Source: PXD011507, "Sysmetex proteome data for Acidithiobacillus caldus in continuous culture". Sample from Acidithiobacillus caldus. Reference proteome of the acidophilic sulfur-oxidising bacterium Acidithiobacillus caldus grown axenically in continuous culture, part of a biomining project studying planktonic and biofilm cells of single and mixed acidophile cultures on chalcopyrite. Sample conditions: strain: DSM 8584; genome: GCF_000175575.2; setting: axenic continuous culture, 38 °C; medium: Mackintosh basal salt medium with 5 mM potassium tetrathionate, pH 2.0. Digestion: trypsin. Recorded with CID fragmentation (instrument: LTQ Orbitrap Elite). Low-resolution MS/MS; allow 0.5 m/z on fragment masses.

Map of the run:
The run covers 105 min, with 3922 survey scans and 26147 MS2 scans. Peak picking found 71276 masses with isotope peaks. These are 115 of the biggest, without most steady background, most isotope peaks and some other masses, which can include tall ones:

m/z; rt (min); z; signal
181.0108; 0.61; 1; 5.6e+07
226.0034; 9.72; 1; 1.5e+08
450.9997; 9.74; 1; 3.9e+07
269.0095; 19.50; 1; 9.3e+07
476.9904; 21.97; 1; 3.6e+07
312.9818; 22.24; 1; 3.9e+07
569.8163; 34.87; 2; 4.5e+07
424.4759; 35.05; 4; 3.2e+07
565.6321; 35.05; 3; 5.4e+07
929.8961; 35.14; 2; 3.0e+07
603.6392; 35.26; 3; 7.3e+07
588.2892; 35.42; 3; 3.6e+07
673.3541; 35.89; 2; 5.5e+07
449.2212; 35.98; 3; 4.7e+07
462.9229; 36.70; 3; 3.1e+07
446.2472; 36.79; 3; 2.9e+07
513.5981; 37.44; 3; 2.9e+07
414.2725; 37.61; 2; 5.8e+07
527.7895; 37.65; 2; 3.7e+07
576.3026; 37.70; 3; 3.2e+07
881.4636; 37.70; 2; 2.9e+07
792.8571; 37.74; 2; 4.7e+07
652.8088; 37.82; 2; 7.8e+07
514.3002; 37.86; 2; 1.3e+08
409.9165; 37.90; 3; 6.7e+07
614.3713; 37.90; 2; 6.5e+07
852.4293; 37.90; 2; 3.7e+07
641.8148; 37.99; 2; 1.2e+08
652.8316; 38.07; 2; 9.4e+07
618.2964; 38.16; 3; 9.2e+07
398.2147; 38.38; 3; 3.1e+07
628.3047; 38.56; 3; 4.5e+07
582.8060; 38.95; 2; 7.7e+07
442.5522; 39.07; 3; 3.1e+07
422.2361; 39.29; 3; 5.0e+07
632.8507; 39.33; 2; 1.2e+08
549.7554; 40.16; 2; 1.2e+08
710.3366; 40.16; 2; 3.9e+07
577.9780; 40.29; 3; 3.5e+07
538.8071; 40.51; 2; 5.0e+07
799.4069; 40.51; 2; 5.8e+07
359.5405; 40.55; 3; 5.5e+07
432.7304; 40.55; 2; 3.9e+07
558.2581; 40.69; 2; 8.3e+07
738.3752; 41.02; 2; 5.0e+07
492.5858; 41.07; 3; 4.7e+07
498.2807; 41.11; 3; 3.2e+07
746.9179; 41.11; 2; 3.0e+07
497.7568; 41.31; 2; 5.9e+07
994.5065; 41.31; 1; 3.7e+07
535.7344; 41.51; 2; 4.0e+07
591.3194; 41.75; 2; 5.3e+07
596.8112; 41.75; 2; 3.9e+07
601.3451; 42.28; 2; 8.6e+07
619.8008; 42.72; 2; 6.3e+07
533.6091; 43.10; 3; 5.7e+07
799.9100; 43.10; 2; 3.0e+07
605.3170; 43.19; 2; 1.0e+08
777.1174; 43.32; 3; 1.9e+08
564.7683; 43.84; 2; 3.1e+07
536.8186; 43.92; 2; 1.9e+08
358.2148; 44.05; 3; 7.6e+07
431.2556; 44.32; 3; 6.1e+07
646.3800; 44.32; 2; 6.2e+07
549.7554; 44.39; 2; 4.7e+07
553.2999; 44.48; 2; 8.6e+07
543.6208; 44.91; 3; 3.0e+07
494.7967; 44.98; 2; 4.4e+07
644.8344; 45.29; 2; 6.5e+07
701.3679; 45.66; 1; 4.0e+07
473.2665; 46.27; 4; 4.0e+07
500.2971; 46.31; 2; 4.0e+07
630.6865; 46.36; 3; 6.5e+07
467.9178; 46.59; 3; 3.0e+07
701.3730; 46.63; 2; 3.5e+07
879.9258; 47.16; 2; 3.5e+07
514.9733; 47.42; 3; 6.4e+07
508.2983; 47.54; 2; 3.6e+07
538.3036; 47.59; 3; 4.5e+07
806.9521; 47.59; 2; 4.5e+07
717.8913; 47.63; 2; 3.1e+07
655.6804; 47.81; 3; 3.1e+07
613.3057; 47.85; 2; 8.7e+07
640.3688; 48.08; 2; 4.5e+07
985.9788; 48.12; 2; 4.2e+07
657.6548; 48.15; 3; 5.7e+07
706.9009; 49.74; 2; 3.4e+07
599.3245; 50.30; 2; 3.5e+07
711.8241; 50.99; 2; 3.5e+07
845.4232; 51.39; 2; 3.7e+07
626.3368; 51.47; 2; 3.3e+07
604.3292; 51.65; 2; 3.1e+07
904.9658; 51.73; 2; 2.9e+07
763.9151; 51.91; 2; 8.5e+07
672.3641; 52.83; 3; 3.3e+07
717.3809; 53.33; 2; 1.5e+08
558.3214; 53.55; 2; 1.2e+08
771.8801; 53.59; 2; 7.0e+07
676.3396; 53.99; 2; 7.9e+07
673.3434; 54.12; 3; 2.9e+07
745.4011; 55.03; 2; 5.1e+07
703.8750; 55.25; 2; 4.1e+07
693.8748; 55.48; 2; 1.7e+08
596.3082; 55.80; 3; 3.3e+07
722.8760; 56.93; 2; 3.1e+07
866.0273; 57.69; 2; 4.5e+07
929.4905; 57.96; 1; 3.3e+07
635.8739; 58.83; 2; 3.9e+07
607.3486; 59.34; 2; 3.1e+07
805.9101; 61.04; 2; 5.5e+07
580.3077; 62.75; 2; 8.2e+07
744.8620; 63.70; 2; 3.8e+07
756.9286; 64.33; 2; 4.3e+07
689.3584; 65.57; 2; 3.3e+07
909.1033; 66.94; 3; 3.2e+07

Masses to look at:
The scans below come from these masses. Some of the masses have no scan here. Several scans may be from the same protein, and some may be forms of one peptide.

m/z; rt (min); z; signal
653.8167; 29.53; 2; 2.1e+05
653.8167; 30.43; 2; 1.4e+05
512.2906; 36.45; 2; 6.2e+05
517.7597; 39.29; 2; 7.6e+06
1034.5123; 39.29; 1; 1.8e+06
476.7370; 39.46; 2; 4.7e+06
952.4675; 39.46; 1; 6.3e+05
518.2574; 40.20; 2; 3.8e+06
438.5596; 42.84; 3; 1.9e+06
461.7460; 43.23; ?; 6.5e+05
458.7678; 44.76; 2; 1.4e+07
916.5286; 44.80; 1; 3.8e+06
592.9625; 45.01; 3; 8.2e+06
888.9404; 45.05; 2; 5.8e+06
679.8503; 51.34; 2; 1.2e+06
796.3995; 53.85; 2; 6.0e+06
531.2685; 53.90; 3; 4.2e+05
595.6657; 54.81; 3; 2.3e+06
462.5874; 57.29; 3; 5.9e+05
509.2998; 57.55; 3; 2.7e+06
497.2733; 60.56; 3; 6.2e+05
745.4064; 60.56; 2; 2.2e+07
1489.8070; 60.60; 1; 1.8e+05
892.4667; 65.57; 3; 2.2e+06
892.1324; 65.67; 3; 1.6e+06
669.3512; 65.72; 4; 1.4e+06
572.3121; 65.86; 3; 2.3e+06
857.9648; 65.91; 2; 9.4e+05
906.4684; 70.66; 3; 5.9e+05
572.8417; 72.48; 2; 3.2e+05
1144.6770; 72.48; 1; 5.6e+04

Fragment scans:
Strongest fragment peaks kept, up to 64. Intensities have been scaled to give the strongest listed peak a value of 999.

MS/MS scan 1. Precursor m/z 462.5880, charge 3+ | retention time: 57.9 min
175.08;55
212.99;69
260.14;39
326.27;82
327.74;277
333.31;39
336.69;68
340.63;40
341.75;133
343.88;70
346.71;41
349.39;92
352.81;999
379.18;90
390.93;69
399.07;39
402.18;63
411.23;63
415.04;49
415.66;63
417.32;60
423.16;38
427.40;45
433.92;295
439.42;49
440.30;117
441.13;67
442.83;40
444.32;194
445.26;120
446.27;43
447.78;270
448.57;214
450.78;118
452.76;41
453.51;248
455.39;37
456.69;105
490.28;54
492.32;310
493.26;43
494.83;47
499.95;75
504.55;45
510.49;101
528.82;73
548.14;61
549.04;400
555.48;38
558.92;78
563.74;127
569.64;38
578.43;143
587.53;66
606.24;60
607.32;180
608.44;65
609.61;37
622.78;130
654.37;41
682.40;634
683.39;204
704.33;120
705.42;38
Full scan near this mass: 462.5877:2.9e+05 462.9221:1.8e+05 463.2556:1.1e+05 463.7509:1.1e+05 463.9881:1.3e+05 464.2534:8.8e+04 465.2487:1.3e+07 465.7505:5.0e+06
Top hit: FLRQHPDLFGR, fairly high, 95%
Source protein: Alpha-glucan phosphorylase (BAE27_13410, A0A1E7YJX5)
Annotation: 175.08 [y1]; 341.75 [b5^2]; 352.81 [y6^2]; 379.18 [y3]; 417.32 [b3]; 447.78 [b7^2]; 456.69 [prec-H2O^3]; 492.32 [y4]; 493.26 [y4 M+1]; 563.74 [y9^2]; 607.32 [y5]; 608.44 [y5 M+1]; 682.40 [b5]; 683.39 [b5 M+1]; 704.33 [y6]; 705.42 [y6 M+1]

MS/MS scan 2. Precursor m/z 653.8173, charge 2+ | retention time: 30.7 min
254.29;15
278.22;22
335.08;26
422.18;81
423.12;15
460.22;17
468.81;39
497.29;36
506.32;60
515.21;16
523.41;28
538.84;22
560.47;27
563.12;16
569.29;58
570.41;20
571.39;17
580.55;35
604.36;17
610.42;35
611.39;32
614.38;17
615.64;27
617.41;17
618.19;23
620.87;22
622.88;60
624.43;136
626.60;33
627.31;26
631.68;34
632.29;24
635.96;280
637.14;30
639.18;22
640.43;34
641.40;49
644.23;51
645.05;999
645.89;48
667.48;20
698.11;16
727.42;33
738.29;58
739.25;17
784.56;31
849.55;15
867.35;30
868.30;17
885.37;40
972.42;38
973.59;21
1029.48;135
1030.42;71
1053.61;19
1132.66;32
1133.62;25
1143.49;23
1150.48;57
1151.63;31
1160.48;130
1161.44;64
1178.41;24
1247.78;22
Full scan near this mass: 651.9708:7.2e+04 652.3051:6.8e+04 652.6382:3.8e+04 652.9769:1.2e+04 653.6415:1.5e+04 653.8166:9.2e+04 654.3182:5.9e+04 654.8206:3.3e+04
Top hit: RPWEASGTSGMK, high, 99%
Source protein: Alpha-glucan phosphorylase (BAE27_13410, A0A1E7YJX5)
Annotation: 278.22 [y2]; 335.08 [y3]; 422.18 [y4 or b3-H2O]; 569.29 [b4]; 570.41 [b4 M+1]; 640.43 [b5]; 645.05 [prec-H2O^2]; 727.42 [b6]; 738.29 [y8]; 739.25 [y8 M+1]; 885.37 [b8]; 972.42 [b9]; 973.59 [b9 M+1]; 1029.48 [b10]; 1030.42 [b10 M+1]; 1143.49 [b11-NH3]; 1150.48 [y11]; 1151.63 [y11 M+1]; 1160.48 [b11]; 1161.44 [b11 M+1]

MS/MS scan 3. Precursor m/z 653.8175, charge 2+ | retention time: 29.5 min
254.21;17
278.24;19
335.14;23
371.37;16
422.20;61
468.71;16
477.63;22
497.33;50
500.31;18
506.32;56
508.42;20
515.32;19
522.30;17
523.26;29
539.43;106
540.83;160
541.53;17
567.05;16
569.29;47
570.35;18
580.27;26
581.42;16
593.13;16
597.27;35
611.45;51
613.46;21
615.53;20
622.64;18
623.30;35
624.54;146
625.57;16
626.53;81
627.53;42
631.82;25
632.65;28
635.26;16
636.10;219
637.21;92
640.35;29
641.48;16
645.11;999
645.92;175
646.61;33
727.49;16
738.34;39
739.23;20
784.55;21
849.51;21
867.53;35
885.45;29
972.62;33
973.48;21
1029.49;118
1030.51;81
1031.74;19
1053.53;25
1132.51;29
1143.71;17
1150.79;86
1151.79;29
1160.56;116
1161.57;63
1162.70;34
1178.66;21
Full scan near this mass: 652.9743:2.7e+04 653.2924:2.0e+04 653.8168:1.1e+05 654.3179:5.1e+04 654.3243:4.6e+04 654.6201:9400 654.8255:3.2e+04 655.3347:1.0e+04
The same precursor as scan 2. The peaks in common include scan 2's b4, b5, b8, b9, b10, b11, y3 and y8.
Top hit: RPWEASGTSGMK, high, 99%
Source protein: Alpha-glucan phosphorylase (BAE27_13410, A0A1E7YJX5)
Annotation: 254.21 [b2]; 335.14 [y3]; 523.26 [y5]; 569.29 [b4]; 570.35 [b4 M+1]; 580.27 [y6]; 623.30 [b5-NH3]; 640.35 [b5]; 641.48 [b5 M+1]; 645.11 [prec-H2O^2]; 738.34 [y8]; 739.23 [y8 M+1]; 784.55 [b7]; 849.51 [y9-H2O]; 885.45 [b8]; 972.62 [b9]; 973.48 [b9 M+1]; 1029.49 [b10]; 1030.51 [b10 M+1]; 1053.53 [y10]; 1160.56 [b11]; 1161.57 [b11 M+1]

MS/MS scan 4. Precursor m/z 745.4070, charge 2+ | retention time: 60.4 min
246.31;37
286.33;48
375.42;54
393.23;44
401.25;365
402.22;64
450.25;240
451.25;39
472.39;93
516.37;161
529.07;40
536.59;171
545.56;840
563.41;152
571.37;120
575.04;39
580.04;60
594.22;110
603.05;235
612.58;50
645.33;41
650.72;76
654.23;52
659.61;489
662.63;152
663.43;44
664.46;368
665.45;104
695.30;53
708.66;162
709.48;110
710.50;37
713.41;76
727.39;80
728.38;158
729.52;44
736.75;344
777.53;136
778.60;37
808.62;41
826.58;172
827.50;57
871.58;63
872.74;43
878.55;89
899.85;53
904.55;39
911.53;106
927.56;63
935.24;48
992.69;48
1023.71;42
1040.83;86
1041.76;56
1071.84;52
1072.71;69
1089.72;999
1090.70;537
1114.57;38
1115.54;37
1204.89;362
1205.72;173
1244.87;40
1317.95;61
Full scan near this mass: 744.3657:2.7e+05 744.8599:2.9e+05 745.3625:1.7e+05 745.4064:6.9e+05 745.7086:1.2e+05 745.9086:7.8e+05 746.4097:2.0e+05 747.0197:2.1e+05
Top hit: TALDPNTLTLGFAR, high, 99%
Source protein: Alpha-glucan phosphorylase (BAE27_13410, A0A1E7YJX5)
Annotation: 246.31 [y2]; 286.33 [b3]; 393.23 [y3]; 401.25 [b4]; 402.22 [b4 M+1]; 450.25 [y4]; 451.25 [y4 M+1]; 536.59 [y10-H2O^2]; 545.56 [y10^2]; 563.41 [y5]; 594.22 [b6-H2O or y11-H2O^2]; 603.05 [y11^2]; 659.61 [y12^2]; 664.46 [y6]; 665.45 [y6 M+1]; 713.41 [b7]; 736.75 [prec-H2O^2]; 777.53 [y7]; 778.60 [y7 M+1]; 808.62 [b8-H2O]; 826.58 [b8]; 827.50 [b8 M+1]; 878.55 [y8]; 927.56 [b9]; 992.69 [y9]; 1023.71 [b10-NH3]; 1040.83 [b10]; 1041.76 [b10 M+1]; 1072.71 [y10-NH3]; 1089.72 [y10]; 1090.70 [y10 M+1]; 1204.89 [y11]; 1205.72 [y11 M+1]; 1244.87 [b12]

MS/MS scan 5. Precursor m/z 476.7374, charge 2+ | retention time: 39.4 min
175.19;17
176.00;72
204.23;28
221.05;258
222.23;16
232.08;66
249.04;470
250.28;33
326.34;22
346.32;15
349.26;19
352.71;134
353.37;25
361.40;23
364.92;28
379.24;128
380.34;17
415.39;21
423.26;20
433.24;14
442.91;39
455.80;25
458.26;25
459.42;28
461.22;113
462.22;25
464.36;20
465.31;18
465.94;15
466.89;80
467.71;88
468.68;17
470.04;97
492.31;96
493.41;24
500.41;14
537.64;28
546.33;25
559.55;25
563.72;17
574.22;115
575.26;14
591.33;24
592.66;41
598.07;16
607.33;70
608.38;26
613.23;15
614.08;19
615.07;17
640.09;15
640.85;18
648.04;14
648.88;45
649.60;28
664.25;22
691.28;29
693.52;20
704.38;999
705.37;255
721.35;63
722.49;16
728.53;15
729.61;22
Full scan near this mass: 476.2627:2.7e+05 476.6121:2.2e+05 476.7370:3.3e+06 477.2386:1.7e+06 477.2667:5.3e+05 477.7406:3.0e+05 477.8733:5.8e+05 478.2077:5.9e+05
Against scan 1, the neutral mass is about 433.28 Da lighter. Recurring here: scan 1's y3, y4, y5, y6 and y6^2. Shifted by that mass: scan 1's b5 to 249.04 (b2 here).
Top hit: [Gln->pyro-Glu]-QHPDLFGR, high, 99%
Source protein: Alpha-glucan phosphorylase (BAE27_13410, A0A1E7YJX5)
Annotation: 221.05 [a2]; 249.04 [b2]; 352.71 [y6^2]; 379.24 [y3]; 380.34 [y3 M+1]; 461.22 [b4]; 462.22 [b4 M+1]; 467.71 [prec-H2O^2]; 492.31 [y4]; 493.41 [y4 M+1]; 574.22 [b5]; 575.26 [b5 M+1]; 607.33 [y5]; 608.38 [y5 M+1]; 704.38 [y6]; 705.37 [y6 M+1]; 721.35 [b6]; 722.49 [b6 M+1]

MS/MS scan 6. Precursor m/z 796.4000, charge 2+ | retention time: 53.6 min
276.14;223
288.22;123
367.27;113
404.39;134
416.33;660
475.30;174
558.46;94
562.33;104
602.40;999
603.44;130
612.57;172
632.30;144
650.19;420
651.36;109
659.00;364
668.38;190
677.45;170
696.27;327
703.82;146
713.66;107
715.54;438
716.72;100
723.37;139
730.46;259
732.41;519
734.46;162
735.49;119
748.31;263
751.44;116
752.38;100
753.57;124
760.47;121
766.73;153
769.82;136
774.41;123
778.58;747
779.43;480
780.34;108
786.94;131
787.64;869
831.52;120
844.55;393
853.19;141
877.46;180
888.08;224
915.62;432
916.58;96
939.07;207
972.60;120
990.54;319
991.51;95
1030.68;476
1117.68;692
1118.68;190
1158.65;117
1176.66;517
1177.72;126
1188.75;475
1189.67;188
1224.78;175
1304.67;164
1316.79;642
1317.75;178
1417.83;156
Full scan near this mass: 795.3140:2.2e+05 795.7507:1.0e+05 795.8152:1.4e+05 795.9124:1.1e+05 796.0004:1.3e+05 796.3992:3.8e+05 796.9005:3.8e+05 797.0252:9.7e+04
Top hit: FQQASDAELWQLR, high, 99%
Source protein: Alpha-glucan phosphorylase (BAE27_13410, A0A1E7YJX5)
Annotation: 276.14 [b2]; 288.22 [y2]; 404.39 [b3]; 416.33 [y3]; 475.30 [b4]; 562.33 [b5]; 602.40 [y4]; 603.44 [y4 M+1]; 659.00 [y11^2]; 677.45 [b6]; 715.54 [y5]; 716.72 [y5 M+1]; 730.46 [b7-H2O]; 748.31 [b7]; 787.64 [prec-H2O^2]; 844.55 [y6]; 877.46 [b8]; 915.62 [y7]; 916.58 [y7 M+1]; 972.60 [b9-H2O]; 990.54 [b9]; 991.51 [b9 M+1]; 1030.68 [y8]; 1117.68 [y9]; 1118.68 [y9 M+1]; 1158.65 [b10-H2O]; 1176.66 [b10]; 1177.72 [b10 M+1]; 1188.75 [y10]; 1189.67 [y10 M+1]; 1304.67 [b11]; 1316.79 [y11]; 1317.75 [y11 M+1]; 1417.83 [b12]

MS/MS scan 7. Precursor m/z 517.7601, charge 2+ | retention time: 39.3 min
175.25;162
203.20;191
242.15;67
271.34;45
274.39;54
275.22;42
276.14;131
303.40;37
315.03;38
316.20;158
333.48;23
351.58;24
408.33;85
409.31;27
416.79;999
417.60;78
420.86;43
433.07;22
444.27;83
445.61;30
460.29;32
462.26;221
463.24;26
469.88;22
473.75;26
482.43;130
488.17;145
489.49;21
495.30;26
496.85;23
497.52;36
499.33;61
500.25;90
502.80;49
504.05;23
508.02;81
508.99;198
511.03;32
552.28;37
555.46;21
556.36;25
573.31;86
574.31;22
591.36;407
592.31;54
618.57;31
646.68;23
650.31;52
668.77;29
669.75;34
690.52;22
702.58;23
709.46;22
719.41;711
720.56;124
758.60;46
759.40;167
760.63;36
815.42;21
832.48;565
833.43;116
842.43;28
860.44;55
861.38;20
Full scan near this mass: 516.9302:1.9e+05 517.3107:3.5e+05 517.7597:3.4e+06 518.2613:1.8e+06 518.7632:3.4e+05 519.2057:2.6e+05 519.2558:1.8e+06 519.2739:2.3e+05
Top hit: AMIQEWTR, high, 99%
Source protein: Alpha-glucan phosphorylase (BAE27_13410, A0A1E7YJX5)
Annotation: 175.25 [y1]; 203.20 [b2]; 276.14 [y2]; 316.20 [b3]; 416.79 [y6^2]; 444.27 [b4]; 462.26 [y3]; 463.24 [y3 M+1]; 482.43 [y7^2]; 508.99 [prec-H2O^2]; 556.36 [b5-NH3]; 573.31 [b5]; 591.36 [y4]; 592.31 [y4 M+1]; 719.41 [y5]; 720.56 [y5 M+1]; 759.40 [b6]; 815.42 [y6-NH3]; 832.48 [y6]; 833.43 [y6 M+1]; 842.43 [b7-H2O]; 860.44 [b7]; 861.38 [b7 M+1]

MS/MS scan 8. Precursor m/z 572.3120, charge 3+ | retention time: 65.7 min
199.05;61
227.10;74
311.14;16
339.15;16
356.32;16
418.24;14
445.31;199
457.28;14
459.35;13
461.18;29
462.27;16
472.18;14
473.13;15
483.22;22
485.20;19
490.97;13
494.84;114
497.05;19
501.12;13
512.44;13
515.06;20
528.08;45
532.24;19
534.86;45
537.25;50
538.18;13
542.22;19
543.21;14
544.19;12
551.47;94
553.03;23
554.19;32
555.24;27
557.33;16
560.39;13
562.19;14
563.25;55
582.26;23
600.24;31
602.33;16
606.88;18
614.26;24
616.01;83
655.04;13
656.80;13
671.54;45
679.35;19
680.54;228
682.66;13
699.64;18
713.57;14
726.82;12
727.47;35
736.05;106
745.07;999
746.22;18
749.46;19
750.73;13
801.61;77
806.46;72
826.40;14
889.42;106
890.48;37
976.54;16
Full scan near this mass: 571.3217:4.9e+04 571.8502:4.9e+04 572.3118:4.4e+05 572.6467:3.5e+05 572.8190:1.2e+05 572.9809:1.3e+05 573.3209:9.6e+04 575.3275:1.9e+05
Top hit: LLEEEIVPLFYHGR, high, 99%
Source protein: Alpha-glucan phosphorylase (BAE27_13410, A0A1E7YJX5)
Annotation: 199.05 [a2]; 227.10 [b2]; 445.31 [y7^2]; 494.84 [y8^2]; 534.86 [y13^3]; 551.47 [y9^2]; 614.26 [b5]; 616.01 [y10^2]; 671.54 [y11-H2O^2]; 680.54 [y11^2]; 727.47 [b6]; 736.05 [y12-H2O^2]; 745.07 [y12^2]; 801.61 [y13^2]; 889.42 [y7]; 890.48 [y7 M+1]

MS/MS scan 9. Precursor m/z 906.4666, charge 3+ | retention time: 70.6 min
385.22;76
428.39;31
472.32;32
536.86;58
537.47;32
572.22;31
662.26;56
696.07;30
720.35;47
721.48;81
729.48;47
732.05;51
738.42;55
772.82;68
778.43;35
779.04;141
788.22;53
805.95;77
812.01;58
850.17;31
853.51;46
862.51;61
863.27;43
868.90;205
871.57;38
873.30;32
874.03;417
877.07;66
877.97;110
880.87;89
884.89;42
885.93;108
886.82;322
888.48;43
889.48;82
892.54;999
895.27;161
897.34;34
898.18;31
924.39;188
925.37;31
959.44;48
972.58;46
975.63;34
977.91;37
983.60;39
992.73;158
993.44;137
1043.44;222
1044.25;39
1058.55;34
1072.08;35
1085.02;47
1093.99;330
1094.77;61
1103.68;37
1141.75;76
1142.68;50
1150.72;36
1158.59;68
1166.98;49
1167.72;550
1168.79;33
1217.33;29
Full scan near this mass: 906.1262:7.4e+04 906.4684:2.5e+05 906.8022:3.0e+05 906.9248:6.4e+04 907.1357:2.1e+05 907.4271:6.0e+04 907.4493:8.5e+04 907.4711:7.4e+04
Top hit: [Carbamyl]-AGNVFTTHTPVSAGFDRFAPELLAR, medium, 80%
Source protein: Alpha-glucan phosphorylase (BAE27_13410, A0A1E7YJX5), if the peptide is right
Annotation: 385.22 [b4]; 472.32 [y4]; 732.05 [y13^2]; 868.90 [y24^3]; 871.57 [b8]; 892.54 [b17-H2O^2]; 924.39 [y17^2]; 972.58 [b9]; 992.73 [y18^2]; 1043.44 [y19^2]; 1093.99 [y20^2]

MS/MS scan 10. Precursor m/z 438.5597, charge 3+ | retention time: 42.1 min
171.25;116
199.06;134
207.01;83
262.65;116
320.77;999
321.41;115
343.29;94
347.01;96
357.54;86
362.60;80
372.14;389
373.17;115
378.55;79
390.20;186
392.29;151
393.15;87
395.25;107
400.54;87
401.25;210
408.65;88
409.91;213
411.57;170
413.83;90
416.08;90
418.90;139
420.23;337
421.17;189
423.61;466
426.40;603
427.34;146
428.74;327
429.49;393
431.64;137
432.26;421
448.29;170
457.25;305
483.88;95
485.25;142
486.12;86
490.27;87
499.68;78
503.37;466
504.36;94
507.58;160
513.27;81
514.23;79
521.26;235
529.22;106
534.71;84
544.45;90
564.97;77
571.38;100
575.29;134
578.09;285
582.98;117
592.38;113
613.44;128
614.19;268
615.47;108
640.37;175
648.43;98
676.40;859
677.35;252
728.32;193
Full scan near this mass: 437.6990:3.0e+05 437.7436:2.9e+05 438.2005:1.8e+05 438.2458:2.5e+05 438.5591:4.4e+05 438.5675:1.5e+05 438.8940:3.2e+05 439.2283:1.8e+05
Top hit: unassigned

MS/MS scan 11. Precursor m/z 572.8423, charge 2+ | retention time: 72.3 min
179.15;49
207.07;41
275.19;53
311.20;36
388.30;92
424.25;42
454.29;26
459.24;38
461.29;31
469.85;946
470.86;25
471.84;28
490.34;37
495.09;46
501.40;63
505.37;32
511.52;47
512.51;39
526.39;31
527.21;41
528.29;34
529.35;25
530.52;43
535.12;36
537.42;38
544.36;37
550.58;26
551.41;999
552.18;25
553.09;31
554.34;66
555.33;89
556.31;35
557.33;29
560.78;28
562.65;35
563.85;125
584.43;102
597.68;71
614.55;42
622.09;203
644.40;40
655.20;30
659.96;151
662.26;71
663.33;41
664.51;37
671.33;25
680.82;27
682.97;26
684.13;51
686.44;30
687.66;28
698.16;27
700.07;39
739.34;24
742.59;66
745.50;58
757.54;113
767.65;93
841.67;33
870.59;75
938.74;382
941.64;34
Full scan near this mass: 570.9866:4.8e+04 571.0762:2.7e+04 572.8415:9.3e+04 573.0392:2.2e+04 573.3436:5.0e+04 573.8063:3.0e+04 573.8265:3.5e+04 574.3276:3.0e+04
Top hit: [Carbamyl]-YPVQLLIAGK, fairly high, 90%
Source protein: Alpha-glucan phosphorylase (BAE27_13410, A0A1E7YJX5)
Annotation: 179.15 [a1]; 207.07 [b1]; 275.19 [y3]; 388.30 [y4]; 469.85 [y9^2]; 501.40 [y5]; 563.85 [prec-H2O^2]; 614.55 [y6]; 644.40 [b5]; 742.59 [y7]; 757.54 [b6]; 841.67 [y8]; 870.59 [b7]; 938.74 [y9]; 941.64 [b8]

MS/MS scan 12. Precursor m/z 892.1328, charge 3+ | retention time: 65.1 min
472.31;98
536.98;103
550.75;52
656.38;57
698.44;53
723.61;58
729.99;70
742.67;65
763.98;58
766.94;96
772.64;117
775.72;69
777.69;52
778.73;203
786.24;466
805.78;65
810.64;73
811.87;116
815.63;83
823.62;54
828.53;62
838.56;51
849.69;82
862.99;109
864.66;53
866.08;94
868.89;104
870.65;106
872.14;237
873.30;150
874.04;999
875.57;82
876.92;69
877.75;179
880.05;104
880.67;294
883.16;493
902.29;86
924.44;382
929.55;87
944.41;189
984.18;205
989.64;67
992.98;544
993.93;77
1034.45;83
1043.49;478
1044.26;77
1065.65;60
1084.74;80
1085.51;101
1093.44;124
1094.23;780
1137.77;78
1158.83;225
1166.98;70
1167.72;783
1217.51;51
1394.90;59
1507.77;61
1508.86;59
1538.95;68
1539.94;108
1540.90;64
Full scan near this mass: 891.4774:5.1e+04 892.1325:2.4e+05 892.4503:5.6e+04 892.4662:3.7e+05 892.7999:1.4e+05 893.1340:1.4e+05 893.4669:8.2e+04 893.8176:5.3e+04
Top hit: AGNVFTTHTPVSAGFDRFAPELLAR, high, 99%
Source protein: Alpha-glucan phosphorylase (BAE27_13410, A0A1E7YJX5)
Annotation: 472.31 [y4]; 536.98 [y9^2]; 698.44 [y6]; 775.72 [y14^2]; 778.73 [y21^3]; 811.87 [y22^3]; 828.53 [b8]; 849.69 [y23^3]; 864.66 [y16-H2O^2]; 868.89 [y24^3]; 880.05 [b17^2]; 924.44 [y17^2]; 929.55 [b9]; 944.41 [b18-H2O^2]; 992.98 [y18^2]; 1043.49 [y19^2]; 1084.74 [y20-H2O^2]; 1166.98 [y21^2]

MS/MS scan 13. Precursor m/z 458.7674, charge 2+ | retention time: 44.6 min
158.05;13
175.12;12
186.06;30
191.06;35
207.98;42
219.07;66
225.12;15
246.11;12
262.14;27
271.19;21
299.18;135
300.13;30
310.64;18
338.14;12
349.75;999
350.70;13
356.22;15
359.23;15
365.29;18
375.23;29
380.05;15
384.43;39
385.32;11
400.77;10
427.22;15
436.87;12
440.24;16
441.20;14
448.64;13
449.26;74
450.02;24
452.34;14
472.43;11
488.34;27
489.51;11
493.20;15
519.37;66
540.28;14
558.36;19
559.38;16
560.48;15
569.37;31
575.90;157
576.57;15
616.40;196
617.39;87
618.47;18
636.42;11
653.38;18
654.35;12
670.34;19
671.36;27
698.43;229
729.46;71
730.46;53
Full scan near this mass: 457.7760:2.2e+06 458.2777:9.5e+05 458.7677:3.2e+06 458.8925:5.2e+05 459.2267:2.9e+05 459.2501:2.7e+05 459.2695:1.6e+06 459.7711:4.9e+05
Top hit: FAPELLAR, fairly high, 95%
Source protein: Alpha-glucan phosphorylase (BAE27_13410, A0A1E7YJX5)
Annotation: 191.06 [a2]; 219.07 [b2]; 299.18 [b3-NH3]; 349.75 [y6^2]; 671.36 [b6]; 698.43 [y6]

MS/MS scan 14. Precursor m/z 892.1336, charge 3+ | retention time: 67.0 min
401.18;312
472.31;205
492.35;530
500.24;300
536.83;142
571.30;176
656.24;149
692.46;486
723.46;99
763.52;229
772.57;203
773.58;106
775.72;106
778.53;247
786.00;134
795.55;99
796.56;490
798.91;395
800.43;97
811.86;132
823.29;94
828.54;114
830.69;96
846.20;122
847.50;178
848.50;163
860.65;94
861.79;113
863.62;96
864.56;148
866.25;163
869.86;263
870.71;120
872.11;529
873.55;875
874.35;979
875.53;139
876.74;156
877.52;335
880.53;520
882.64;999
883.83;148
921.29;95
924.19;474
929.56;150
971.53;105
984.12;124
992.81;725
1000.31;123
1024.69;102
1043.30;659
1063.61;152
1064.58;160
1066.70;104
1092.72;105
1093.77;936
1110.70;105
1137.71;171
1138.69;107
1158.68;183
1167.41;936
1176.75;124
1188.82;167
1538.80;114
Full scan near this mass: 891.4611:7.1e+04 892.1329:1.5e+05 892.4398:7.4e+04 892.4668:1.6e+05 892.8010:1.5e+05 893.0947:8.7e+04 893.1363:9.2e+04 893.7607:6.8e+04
The same precursor as scan 12, but 2 min later. Shared peaks include that scan's y4, y9^2, y14^2, y17^2, y18^2, y19^2, y21^2 and y21^3.
Top hit: AGNVFTTHTPVSAGFDRFAPELLAR, fairly high, 90%
Source protein: Alpha-glucan phosphorylase (BAE27_13410, A0A1E7YJX5)
Annotation: 472.31 [y4]; 536.83 [y9^2]; 775.72 [y14^2]; 778.53 [y21^3]; 800.43 [a8]; 828.54 [b8]; 873.55 [y16^2]; 924.19 [y17^2]; 929.56 [b9]; 992.81 [y18^2]; 1043.30 [y19^2]; 1093.77 [y20^2]; 1167.41 [y21^2]

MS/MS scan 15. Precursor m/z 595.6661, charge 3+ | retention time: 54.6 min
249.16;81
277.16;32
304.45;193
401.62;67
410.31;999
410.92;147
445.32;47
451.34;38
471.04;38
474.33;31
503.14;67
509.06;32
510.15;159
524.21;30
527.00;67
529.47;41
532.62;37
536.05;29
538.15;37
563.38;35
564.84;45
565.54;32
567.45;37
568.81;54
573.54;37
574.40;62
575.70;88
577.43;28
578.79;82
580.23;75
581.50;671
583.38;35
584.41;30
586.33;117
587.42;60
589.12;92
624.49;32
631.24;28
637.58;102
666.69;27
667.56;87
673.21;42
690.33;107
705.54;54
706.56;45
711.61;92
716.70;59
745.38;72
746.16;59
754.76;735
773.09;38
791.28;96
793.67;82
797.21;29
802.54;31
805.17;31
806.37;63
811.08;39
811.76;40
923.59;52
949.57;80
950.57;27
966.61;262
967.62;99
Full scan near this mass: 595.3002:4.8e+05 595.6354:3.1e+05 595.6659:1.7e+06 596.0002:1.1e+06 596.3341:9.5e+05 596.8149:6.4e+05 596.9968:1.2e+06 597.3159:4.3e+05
Top hit: [Carbamyl]-RPNLLLTDPDRLYR, fairly high, 85%
Source protein: Alpha-glucan phosphorylase (BAE27_13410, A0A1E7YJX5)
Annotation: 304.45 [y4^2]; 410.31 [y6^2]; 451.34 [y3]; 637.58 [b5]; 793.67 [y13^2]; 949.57 [b8-NH3]; 950.57 [b8-NH3 M+1]; 966.61 [b8]; 967.62 [b8 M+1]

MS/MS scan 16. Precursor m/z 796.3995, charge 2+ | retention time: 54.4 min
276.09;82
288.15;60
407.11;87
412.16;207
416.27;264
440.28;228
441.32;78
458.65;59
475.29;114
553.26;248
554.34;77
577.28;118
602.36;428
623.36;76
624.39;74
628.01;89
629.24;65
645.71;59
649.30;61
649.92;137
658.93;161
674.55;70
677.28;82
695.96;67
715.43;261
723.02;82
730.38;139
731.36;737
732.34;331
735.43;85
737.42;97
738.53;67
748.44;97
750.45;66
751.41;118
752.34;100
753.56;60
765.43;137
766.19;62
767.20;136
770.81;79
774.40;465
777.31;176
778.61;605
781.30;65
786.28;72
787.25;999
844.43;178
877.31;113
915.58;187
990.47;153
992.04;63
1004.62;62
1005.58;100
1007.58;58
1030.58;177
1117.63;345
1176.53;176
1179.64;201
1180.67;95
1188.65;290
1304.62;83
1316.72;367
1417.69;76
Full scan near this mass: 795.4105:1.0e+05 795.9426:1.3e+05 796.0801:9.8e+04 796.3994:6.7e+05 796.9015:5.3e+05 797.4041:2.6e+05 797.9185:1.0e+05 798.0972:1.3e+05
Same precursor as scan 6. Shared peaks include that scan's y5, y6, y7, y8, y9, y10, y11 and y11^2.
Top hit: FQQASDAELWQLR, high, 99%
Source protein: Alpha-glucan phosphorylase (BAE27_13410, A0A1E7YJX5)
Annotation: 276.09 [b2]; 288.15 [y2]; 416.27 [y3]; 475.29 [b4]; 602.36 [y4]; 649.30 [a6]; 649.92 [y11-H2O^2]; 658.93 [y11^2]; 677.28 [b6]; 715.43 [y5]; 723.02 [y12^2]; 730.38 [b7-H2O]; 731.36 [b7-NH3]; 732.34 [b7-NH3 M+1]; 748.44 [b7]; 787.25 [prec-H2O^2]; 844.43 [y6]; 877.31 [b8]; 915.58 [y7]; 990.47 [b9]; 1030.58 [y8]; 1117.63 [y9]; 1176.53 [b10]; 1188.65 [y10]; 1304.62 [b11]; 1316.72 [y11]; 1417.69 [b12]

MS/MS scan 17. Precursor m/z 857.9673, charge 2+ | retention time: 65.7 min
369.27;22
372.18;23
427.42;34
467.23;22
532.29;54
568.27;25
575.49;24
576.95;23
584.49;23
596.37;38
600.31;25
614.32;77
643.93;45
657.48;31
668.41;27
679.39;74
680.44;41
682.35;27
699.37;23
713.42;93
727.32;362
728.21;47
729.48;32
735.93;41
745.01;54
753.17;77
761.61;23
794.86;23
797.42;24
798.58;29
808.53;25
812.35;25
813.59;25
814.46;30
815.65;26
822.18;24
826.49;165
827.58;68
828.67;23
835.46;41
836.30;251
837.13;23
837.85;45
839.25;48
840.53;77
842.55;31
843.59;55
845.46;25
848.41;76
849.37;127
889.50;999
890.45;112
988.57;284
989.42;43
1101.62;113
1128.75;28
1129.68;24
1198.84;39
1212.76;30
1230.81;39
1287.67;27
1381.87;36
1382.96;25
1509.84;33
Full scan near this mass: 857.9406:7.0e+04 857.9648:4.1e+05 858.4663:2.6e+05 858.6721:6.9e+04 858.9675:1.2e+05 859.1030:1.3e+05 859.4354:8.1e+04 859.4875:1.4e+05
The same neutral mass as scan 8, at another charge and at about the same time. Recurring here: that scan's b5, b6, y7 and y12^2.
Top hit: LLEEEIVPLFYHGR, high, 99%
Source protein: Alpha-glucan phosphorylase (BAE27_13410, A0A1E7YJX5)
Annotation: 369.27 [y3]; 467.23 [b4-H2O]; 532.29 [y4]; 596.37 [b5-H2O]; 614.32 [b5]; 679.39 [y5]; 699.37 [a6]; 727.32 [b6]; 728.21 [b6 M+1]; 745.01 [y12^2]; 808.53 [b7-H2O]; 826.49 [b7]; 827.58 [b7 M+1]; 889.50 [y7]; 890.45 [y7 M+1]; 988.57 [y8]; 989.42 [y8 M+1]; 1101.62 [y9]; 1212.76 [y10-H2O]; 1230.81 [y10]

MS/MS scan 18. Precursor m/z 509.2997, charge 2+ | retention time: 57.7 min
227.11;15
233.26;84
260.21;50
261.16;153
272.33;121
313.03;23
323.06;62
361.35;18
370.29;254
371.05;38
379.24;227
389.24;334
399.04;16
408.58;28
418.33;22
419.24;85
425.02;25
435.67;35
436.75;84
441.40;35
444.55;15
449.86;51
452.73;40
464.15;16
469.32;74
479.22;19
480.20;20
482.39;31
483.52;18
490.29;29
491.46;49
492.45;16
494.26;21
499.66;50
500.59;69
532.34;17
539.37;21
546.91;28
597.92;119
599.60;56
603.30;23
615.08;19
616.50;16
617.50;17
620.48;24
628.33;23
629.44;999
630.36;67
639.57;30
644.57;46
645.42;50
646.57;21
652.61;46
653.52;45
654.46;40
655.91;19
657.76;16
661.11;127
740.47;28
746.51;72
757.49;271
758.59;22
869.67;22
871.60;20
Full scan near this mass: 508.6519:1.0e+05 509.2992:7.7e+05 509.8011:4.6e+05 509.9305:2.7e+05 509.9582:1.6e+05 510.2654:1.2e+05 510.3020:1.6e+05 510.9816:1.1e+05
Top hit: LFQPLFPR, high, 99%
Source protein: Alpha-glucan phosphorylase (BAE27_13410, A0A1E7YJX5)
Annotation: 233.26 [a2]; 261.16 [b2]; 272.33 [y2]; 379.24 [y6^2]; 389.24 [b3]; 419.24 [y3]; 469.32 [b4-NH3]; 629.44 [y5]; 630.36 [y5 M+1]; 740.47 [y6-NH3]; 746.51 [b6]; 757.49 [y6]; 758.59 [y6 M+1]

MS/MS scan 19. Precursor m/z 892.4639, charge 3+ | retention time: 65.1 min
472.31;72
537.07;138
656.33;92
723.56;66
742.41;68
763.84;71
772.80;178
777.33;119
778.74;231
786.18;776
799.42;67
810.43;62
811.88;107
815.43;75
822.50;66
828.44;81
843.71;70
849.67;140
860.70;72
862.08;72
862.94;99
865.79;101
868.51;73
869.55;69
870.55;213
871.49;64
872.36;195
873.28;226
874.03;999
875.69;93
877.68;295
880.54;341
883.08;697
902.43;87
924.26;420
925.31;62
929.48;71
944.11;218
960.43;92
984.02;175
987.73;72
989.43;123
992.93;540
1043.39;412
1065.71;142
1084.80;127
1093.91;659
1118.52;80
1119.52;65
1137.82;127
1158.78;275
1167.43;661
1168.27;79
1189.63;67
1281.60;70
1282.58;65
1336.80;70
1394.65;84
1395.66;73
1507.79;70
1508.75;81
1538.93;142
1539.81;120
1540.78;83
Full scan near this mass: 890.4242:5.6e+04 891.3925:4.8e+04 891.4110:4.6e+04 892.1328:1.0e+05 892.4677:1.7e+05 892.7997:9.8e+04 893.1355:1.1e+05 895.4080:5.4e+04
Top hit: no peptide assigned

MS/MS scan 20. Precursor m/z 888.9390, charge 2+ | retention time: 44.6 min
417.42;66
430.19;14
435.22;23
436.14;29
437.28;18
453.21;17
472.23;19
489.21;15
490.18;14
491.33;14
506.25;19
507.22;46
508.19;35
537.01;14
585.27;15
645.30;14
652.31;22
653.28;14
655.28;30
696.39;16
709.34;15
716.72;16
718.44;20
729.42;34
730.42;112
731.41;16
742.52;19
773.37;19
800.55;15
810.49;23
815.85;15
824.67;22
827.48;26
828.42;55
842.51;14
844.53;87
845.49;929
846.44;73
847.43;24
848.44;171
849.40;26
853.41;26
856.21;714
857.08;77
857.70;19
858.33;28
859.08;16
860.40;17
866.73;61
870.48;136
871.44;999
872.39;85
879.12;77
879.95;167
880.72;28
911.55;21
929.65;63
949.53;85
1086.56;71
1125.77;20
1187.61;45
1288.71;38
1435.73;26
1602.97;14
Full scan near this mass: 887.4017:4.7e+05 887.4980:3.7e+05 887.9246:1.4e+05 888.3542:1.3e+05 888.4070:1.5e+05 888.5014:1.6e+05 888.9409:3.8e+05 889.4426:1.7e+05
Compared with scan 12, this peptide measures about 897.51 Da lighter. The peaks in common include that scan's b8 and b9. Shifted by that mass, divided by the ion's charge: that scan's y21^2 to 718.44 (y13^2 here).
Top hit: AGNVFTTHTPVSAGFDR, high, 99%
Source protein: Alpha-glucan phosphorylase (BAE27_13410, A0A1E7YJX5)
Annotation: 472.23 [b5-NH3]; 652.31 [y6]; 718.44 [y13^2]; 810.49 [b8-H2O]; 828.42 [b8]; 844.53 [y16-H2O^2]; 848.44 [y8]; 849.40 [y8 M+1]; 853.41 [y16^2]; 879.95 [prec-H2O^2]; 911.55 [b9-H2O]; 929.65 [b9]; 949.53 [y9]; 1086.56 [y10]; 1125.77 [b11]; 1187.61 [y11]; 1288.71 [y12]; 1435.73 [y13]

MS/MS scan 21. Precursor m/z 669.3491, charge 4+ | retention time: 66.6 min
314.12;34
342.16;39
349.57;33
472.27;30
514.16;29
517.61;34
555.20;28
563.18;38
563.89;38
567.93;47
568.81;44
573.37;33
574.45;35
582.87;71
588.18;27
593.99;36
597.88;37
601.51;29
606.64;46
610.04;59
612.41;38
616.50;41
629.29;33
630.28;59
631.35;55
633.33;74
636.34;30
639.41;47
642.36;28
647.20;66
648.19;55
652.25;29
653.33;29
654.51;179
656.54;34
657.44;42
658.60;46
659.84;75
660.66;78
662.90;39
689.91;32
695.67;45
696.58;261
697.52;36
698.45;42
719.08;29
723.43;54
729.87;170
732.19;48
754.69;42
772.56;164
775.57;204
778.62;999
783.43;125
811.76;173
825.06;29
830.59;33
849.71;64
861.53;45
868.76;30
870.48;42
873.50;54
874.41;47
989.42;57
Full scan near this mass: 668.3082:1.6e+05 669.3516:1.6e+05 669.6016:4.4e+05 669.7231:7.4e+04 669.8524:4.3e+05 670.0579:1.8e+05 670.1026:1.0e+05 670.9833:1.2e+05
Same neutral mass as scan 12, at another charge. Shared peaks include scan 12's y6, y14^2, y21^3 and y22^3.
Top hit: AGNVFTTHTPVSAGFDRFAPELLAR, high, 99%
Source protein: Alpha-glucan phosphorylase (BAE27_13410, A0A1E7YJX5)
Annotation: 601.51 [y5]; 696.58 [y12^2]; 698.45 [y6]; 775.57 [y14^2]; 778.62 [y21^3]; 811.76 [y22^3]

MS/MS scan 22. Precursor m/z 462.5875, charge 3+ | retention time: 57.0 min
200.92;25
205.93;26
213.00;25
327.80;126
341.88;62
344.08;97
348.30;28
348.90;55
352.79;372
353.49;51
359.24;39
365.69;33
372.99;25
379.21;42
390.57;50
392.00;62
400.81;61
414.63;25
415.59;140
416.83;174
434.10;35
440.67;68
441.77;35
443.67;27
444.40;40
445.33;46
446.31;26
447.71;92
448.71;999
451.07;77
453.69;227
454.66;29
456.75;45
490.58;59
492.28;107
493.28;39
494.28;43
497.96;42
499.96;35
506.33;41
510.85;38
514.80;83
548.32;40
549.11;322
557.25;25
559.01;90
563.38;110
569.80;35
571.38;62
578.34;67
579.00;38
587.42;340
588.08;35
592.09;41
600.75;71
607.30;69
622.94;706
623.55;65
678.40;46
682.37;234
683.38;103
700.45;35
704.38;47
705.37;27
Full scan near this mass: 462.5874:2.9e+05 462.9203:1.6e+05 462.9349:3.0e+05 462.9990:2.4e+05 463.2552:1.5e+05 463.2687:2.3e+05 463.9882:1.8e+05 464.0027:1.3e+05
The same precursor as scan 1. Shared peaks include scan 1's b5, b7^2, y3, y4, y5, y6, y6^2 and y9^2.
Top hit: FLRQHPDLFGR, medium, 75%
Source protein: Alpha-glucan phosphorylase (BAE27_13410, A0A1E7YJX5), if the peptide is right
Annotation: 352.79 [y6^2]; 379.21 [y3]; 447.71 [b7^2]; 492.28 [y4]; 493.28 [y4 M+1]; 563.38 [y9^2]; 607.30 [y5]; 682.37 [b5]; 683.38 [b5 M+1]; 704.38 [y6]; 705.37 [y6 M+1]

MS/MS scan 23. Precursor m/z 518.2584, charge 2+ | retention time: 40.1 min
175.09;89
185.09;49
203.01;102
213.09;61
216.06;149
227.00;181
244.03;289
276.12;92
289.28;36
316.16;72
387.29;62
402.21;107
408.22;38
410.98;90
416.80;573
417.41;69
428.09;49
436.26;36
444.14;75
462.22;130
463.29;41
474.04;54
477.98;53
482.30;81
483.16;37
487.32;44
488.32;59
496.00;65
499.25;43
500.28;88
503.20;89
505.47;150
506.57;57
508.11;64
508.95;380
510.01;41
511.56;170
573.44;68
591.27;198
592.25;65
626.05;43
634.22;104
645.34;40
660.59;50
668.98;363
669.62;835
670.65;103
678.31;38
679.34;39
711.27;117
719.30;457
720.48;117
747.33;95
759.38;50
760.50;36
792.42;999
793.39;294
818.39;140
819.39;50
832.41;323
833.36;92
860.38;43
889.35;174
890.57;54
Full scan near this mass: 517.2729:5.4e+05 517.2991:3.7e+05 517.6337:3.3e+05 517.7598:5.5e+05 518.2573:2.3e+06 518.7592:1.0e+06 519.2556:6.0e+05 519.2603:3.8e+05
Top hit: AMIQEWTR picked at isotope +1, fairly high, 90%
Source protein: Alpha-glucan phosphorylase (BAE27_13410, A0A1E7YJX5)
Annotation: 175.09 [y1 or a2]; 185.09 [b2-H2O]; 203.01 [b2]; 276.12 [y2]; 316.16 [b3]; 416.80 [y6^2]; 462.22 [y3]; 463.29 [y3 M+1]; 482.30 [y7^2]; 508.95 [prec-H2O^2]; 591.27 [y4]; 592.25 [y4 M+1]; 719.30 [y5]; 720.48 [y5 M+1]; 759.38 [b6]; 832.41 [y6]; 833.36 [y6 M+1]; 860.38 [b7]

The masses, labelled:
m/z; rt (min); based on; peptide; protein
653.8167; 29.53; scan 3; RPWEASGTSGMK; Alpha-glucan phosphorylase (A0A1E7YJX5)
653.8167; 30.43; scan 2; RPWEASGTSGMK; Alpha-glucan phosphorylase (A0A1E7YJX5)
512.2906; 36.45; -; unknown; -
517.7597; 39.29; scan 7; AMIQEWTR; Alpha-glucan phosphorylase (A0A1E7YJX5)
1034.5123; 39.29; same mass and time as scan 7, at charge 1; AMIQEWTR; Alpha-glucan phosphorylase (A0A1E7YJX5)
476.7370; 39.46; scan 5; [Gln->pyro-Glu]-QHPDLFGR; Alpha-glucan phosphorylase (A0A1E7YJX5)
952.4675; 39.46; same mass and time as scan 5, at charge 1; [Gln->pyro-Glu]-QHPDLFGR; Alpha-glucan phosphorylase (A0A1E7YJX5)
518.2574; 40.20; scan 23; AMIQEWTR picked at isotope +1; Alpha-glucan phosphorylase (A0A1E7YJX5)
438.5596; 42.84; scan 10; unknown; -
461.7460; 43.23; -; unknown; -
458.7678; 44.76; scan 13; FAPELLAR; Alpha-glucan phosphorylase (A0A1E7YJX5)
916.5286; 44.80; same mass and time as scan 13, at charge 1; FAPELLAR; Alpha-glucan phosphorylase (A0A1E7YJX5)
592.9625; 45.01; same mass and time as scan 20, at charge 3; AGNVFTTHTPVSAGFDR; Alpha-glucan phosphorylase (A0A1E7YJX5)
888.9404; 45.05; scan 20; AGNVFTTHTPVSAGFDR; Alpha-glucan phosphorylase (A0A1E7YJX5)
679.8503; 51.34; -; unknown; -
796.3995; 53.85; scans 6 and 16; FQQASDAELWQLR; Alpha-glucan phosphorylase (A0A1E7YJX5)
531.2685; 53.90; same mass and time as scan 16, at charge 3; FQQASDAELWQLR; Alpha-glucan phosphorylase (A0A1E7YJX5)
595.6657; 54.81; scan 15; [Carbamyl]-RPNLLLTDPDRLYR; Alpha-glucan phosphorylase (A0A1E7YJX5)
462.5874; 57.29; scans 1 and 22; FLRQHPDLFGR; Alpha-glucan phosphorylase (A0A1E7YJX5)
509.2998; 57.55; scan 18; LFQPLFPR; Alpha-glucan phosphorylase (A0A1E7YJX5)
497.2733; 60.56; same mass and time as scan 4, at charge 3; TALDPNTLTLGFAR; Alpha-glucan phosphorylase (A0A1E7YJX5)
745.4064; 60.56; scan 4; TALDPNTLTLGFAR; Alpha-glucan phosphorylase (A0A1E7YJX5)
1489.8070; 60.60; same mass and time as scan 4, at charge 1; TALDPNTLTLGFAR; Alpha-glucan phosphorylase (A0A1E7YJX5)
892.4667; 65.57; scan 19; unknown; -
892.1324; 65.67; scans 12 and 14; AGNVFTTHTPVSAGFDRFAPELLAR; Alpha-glucan phosphorylase (A0A1E7YJX5)
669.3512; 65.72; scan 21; AGNVFTTHTPVSAGFDRFAPELLAR; Alpha-glucan phosphorylase (A0A1E7YJX5)
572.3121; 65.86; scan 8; LLEEEIVPLFYHGR; Alpha-glucan phosphorylase (A0A1E7YJX5)
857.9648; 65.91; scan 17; LLEEEIVPLFYHGR; Alpha-glucan phosphorylase (A0A1E7YJX5)
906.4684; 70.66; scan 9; [Carbamyl]-AGNVFTTHTPVSAGFDRFAPELLAR (uncertain); Alpha-glucan phosphorylase (A0A1E7YJX5), if the peptide is right
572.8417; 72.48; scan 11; [Carbamyl]-YPVQLLIAGK; Alpha-glucan phosphorylase (A0A1E7YJX5)
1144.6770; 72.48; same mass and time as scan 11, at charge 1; [Carbamyl]-YPVQLLIAGK; Alpha-glucan phosphorylase (A0A1E7YJX5)

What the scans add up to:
- Scans 1, 2, 3, 4, 5, 6, 7, 8, 11, 12, 13, 14, 15, 16, 17, 18, 20, 21 and 23: 13 peptides of Alpha-glucan phosphorylase (BAE27_13410, A0A1E7YJX5). These scans cover residues 305-329, 387-394, 443-455, 489-502, 509-522, 529-538, 548-566, 594-605 and 656-669 of its 841 residues. Scans 9 and 22 may belong here too.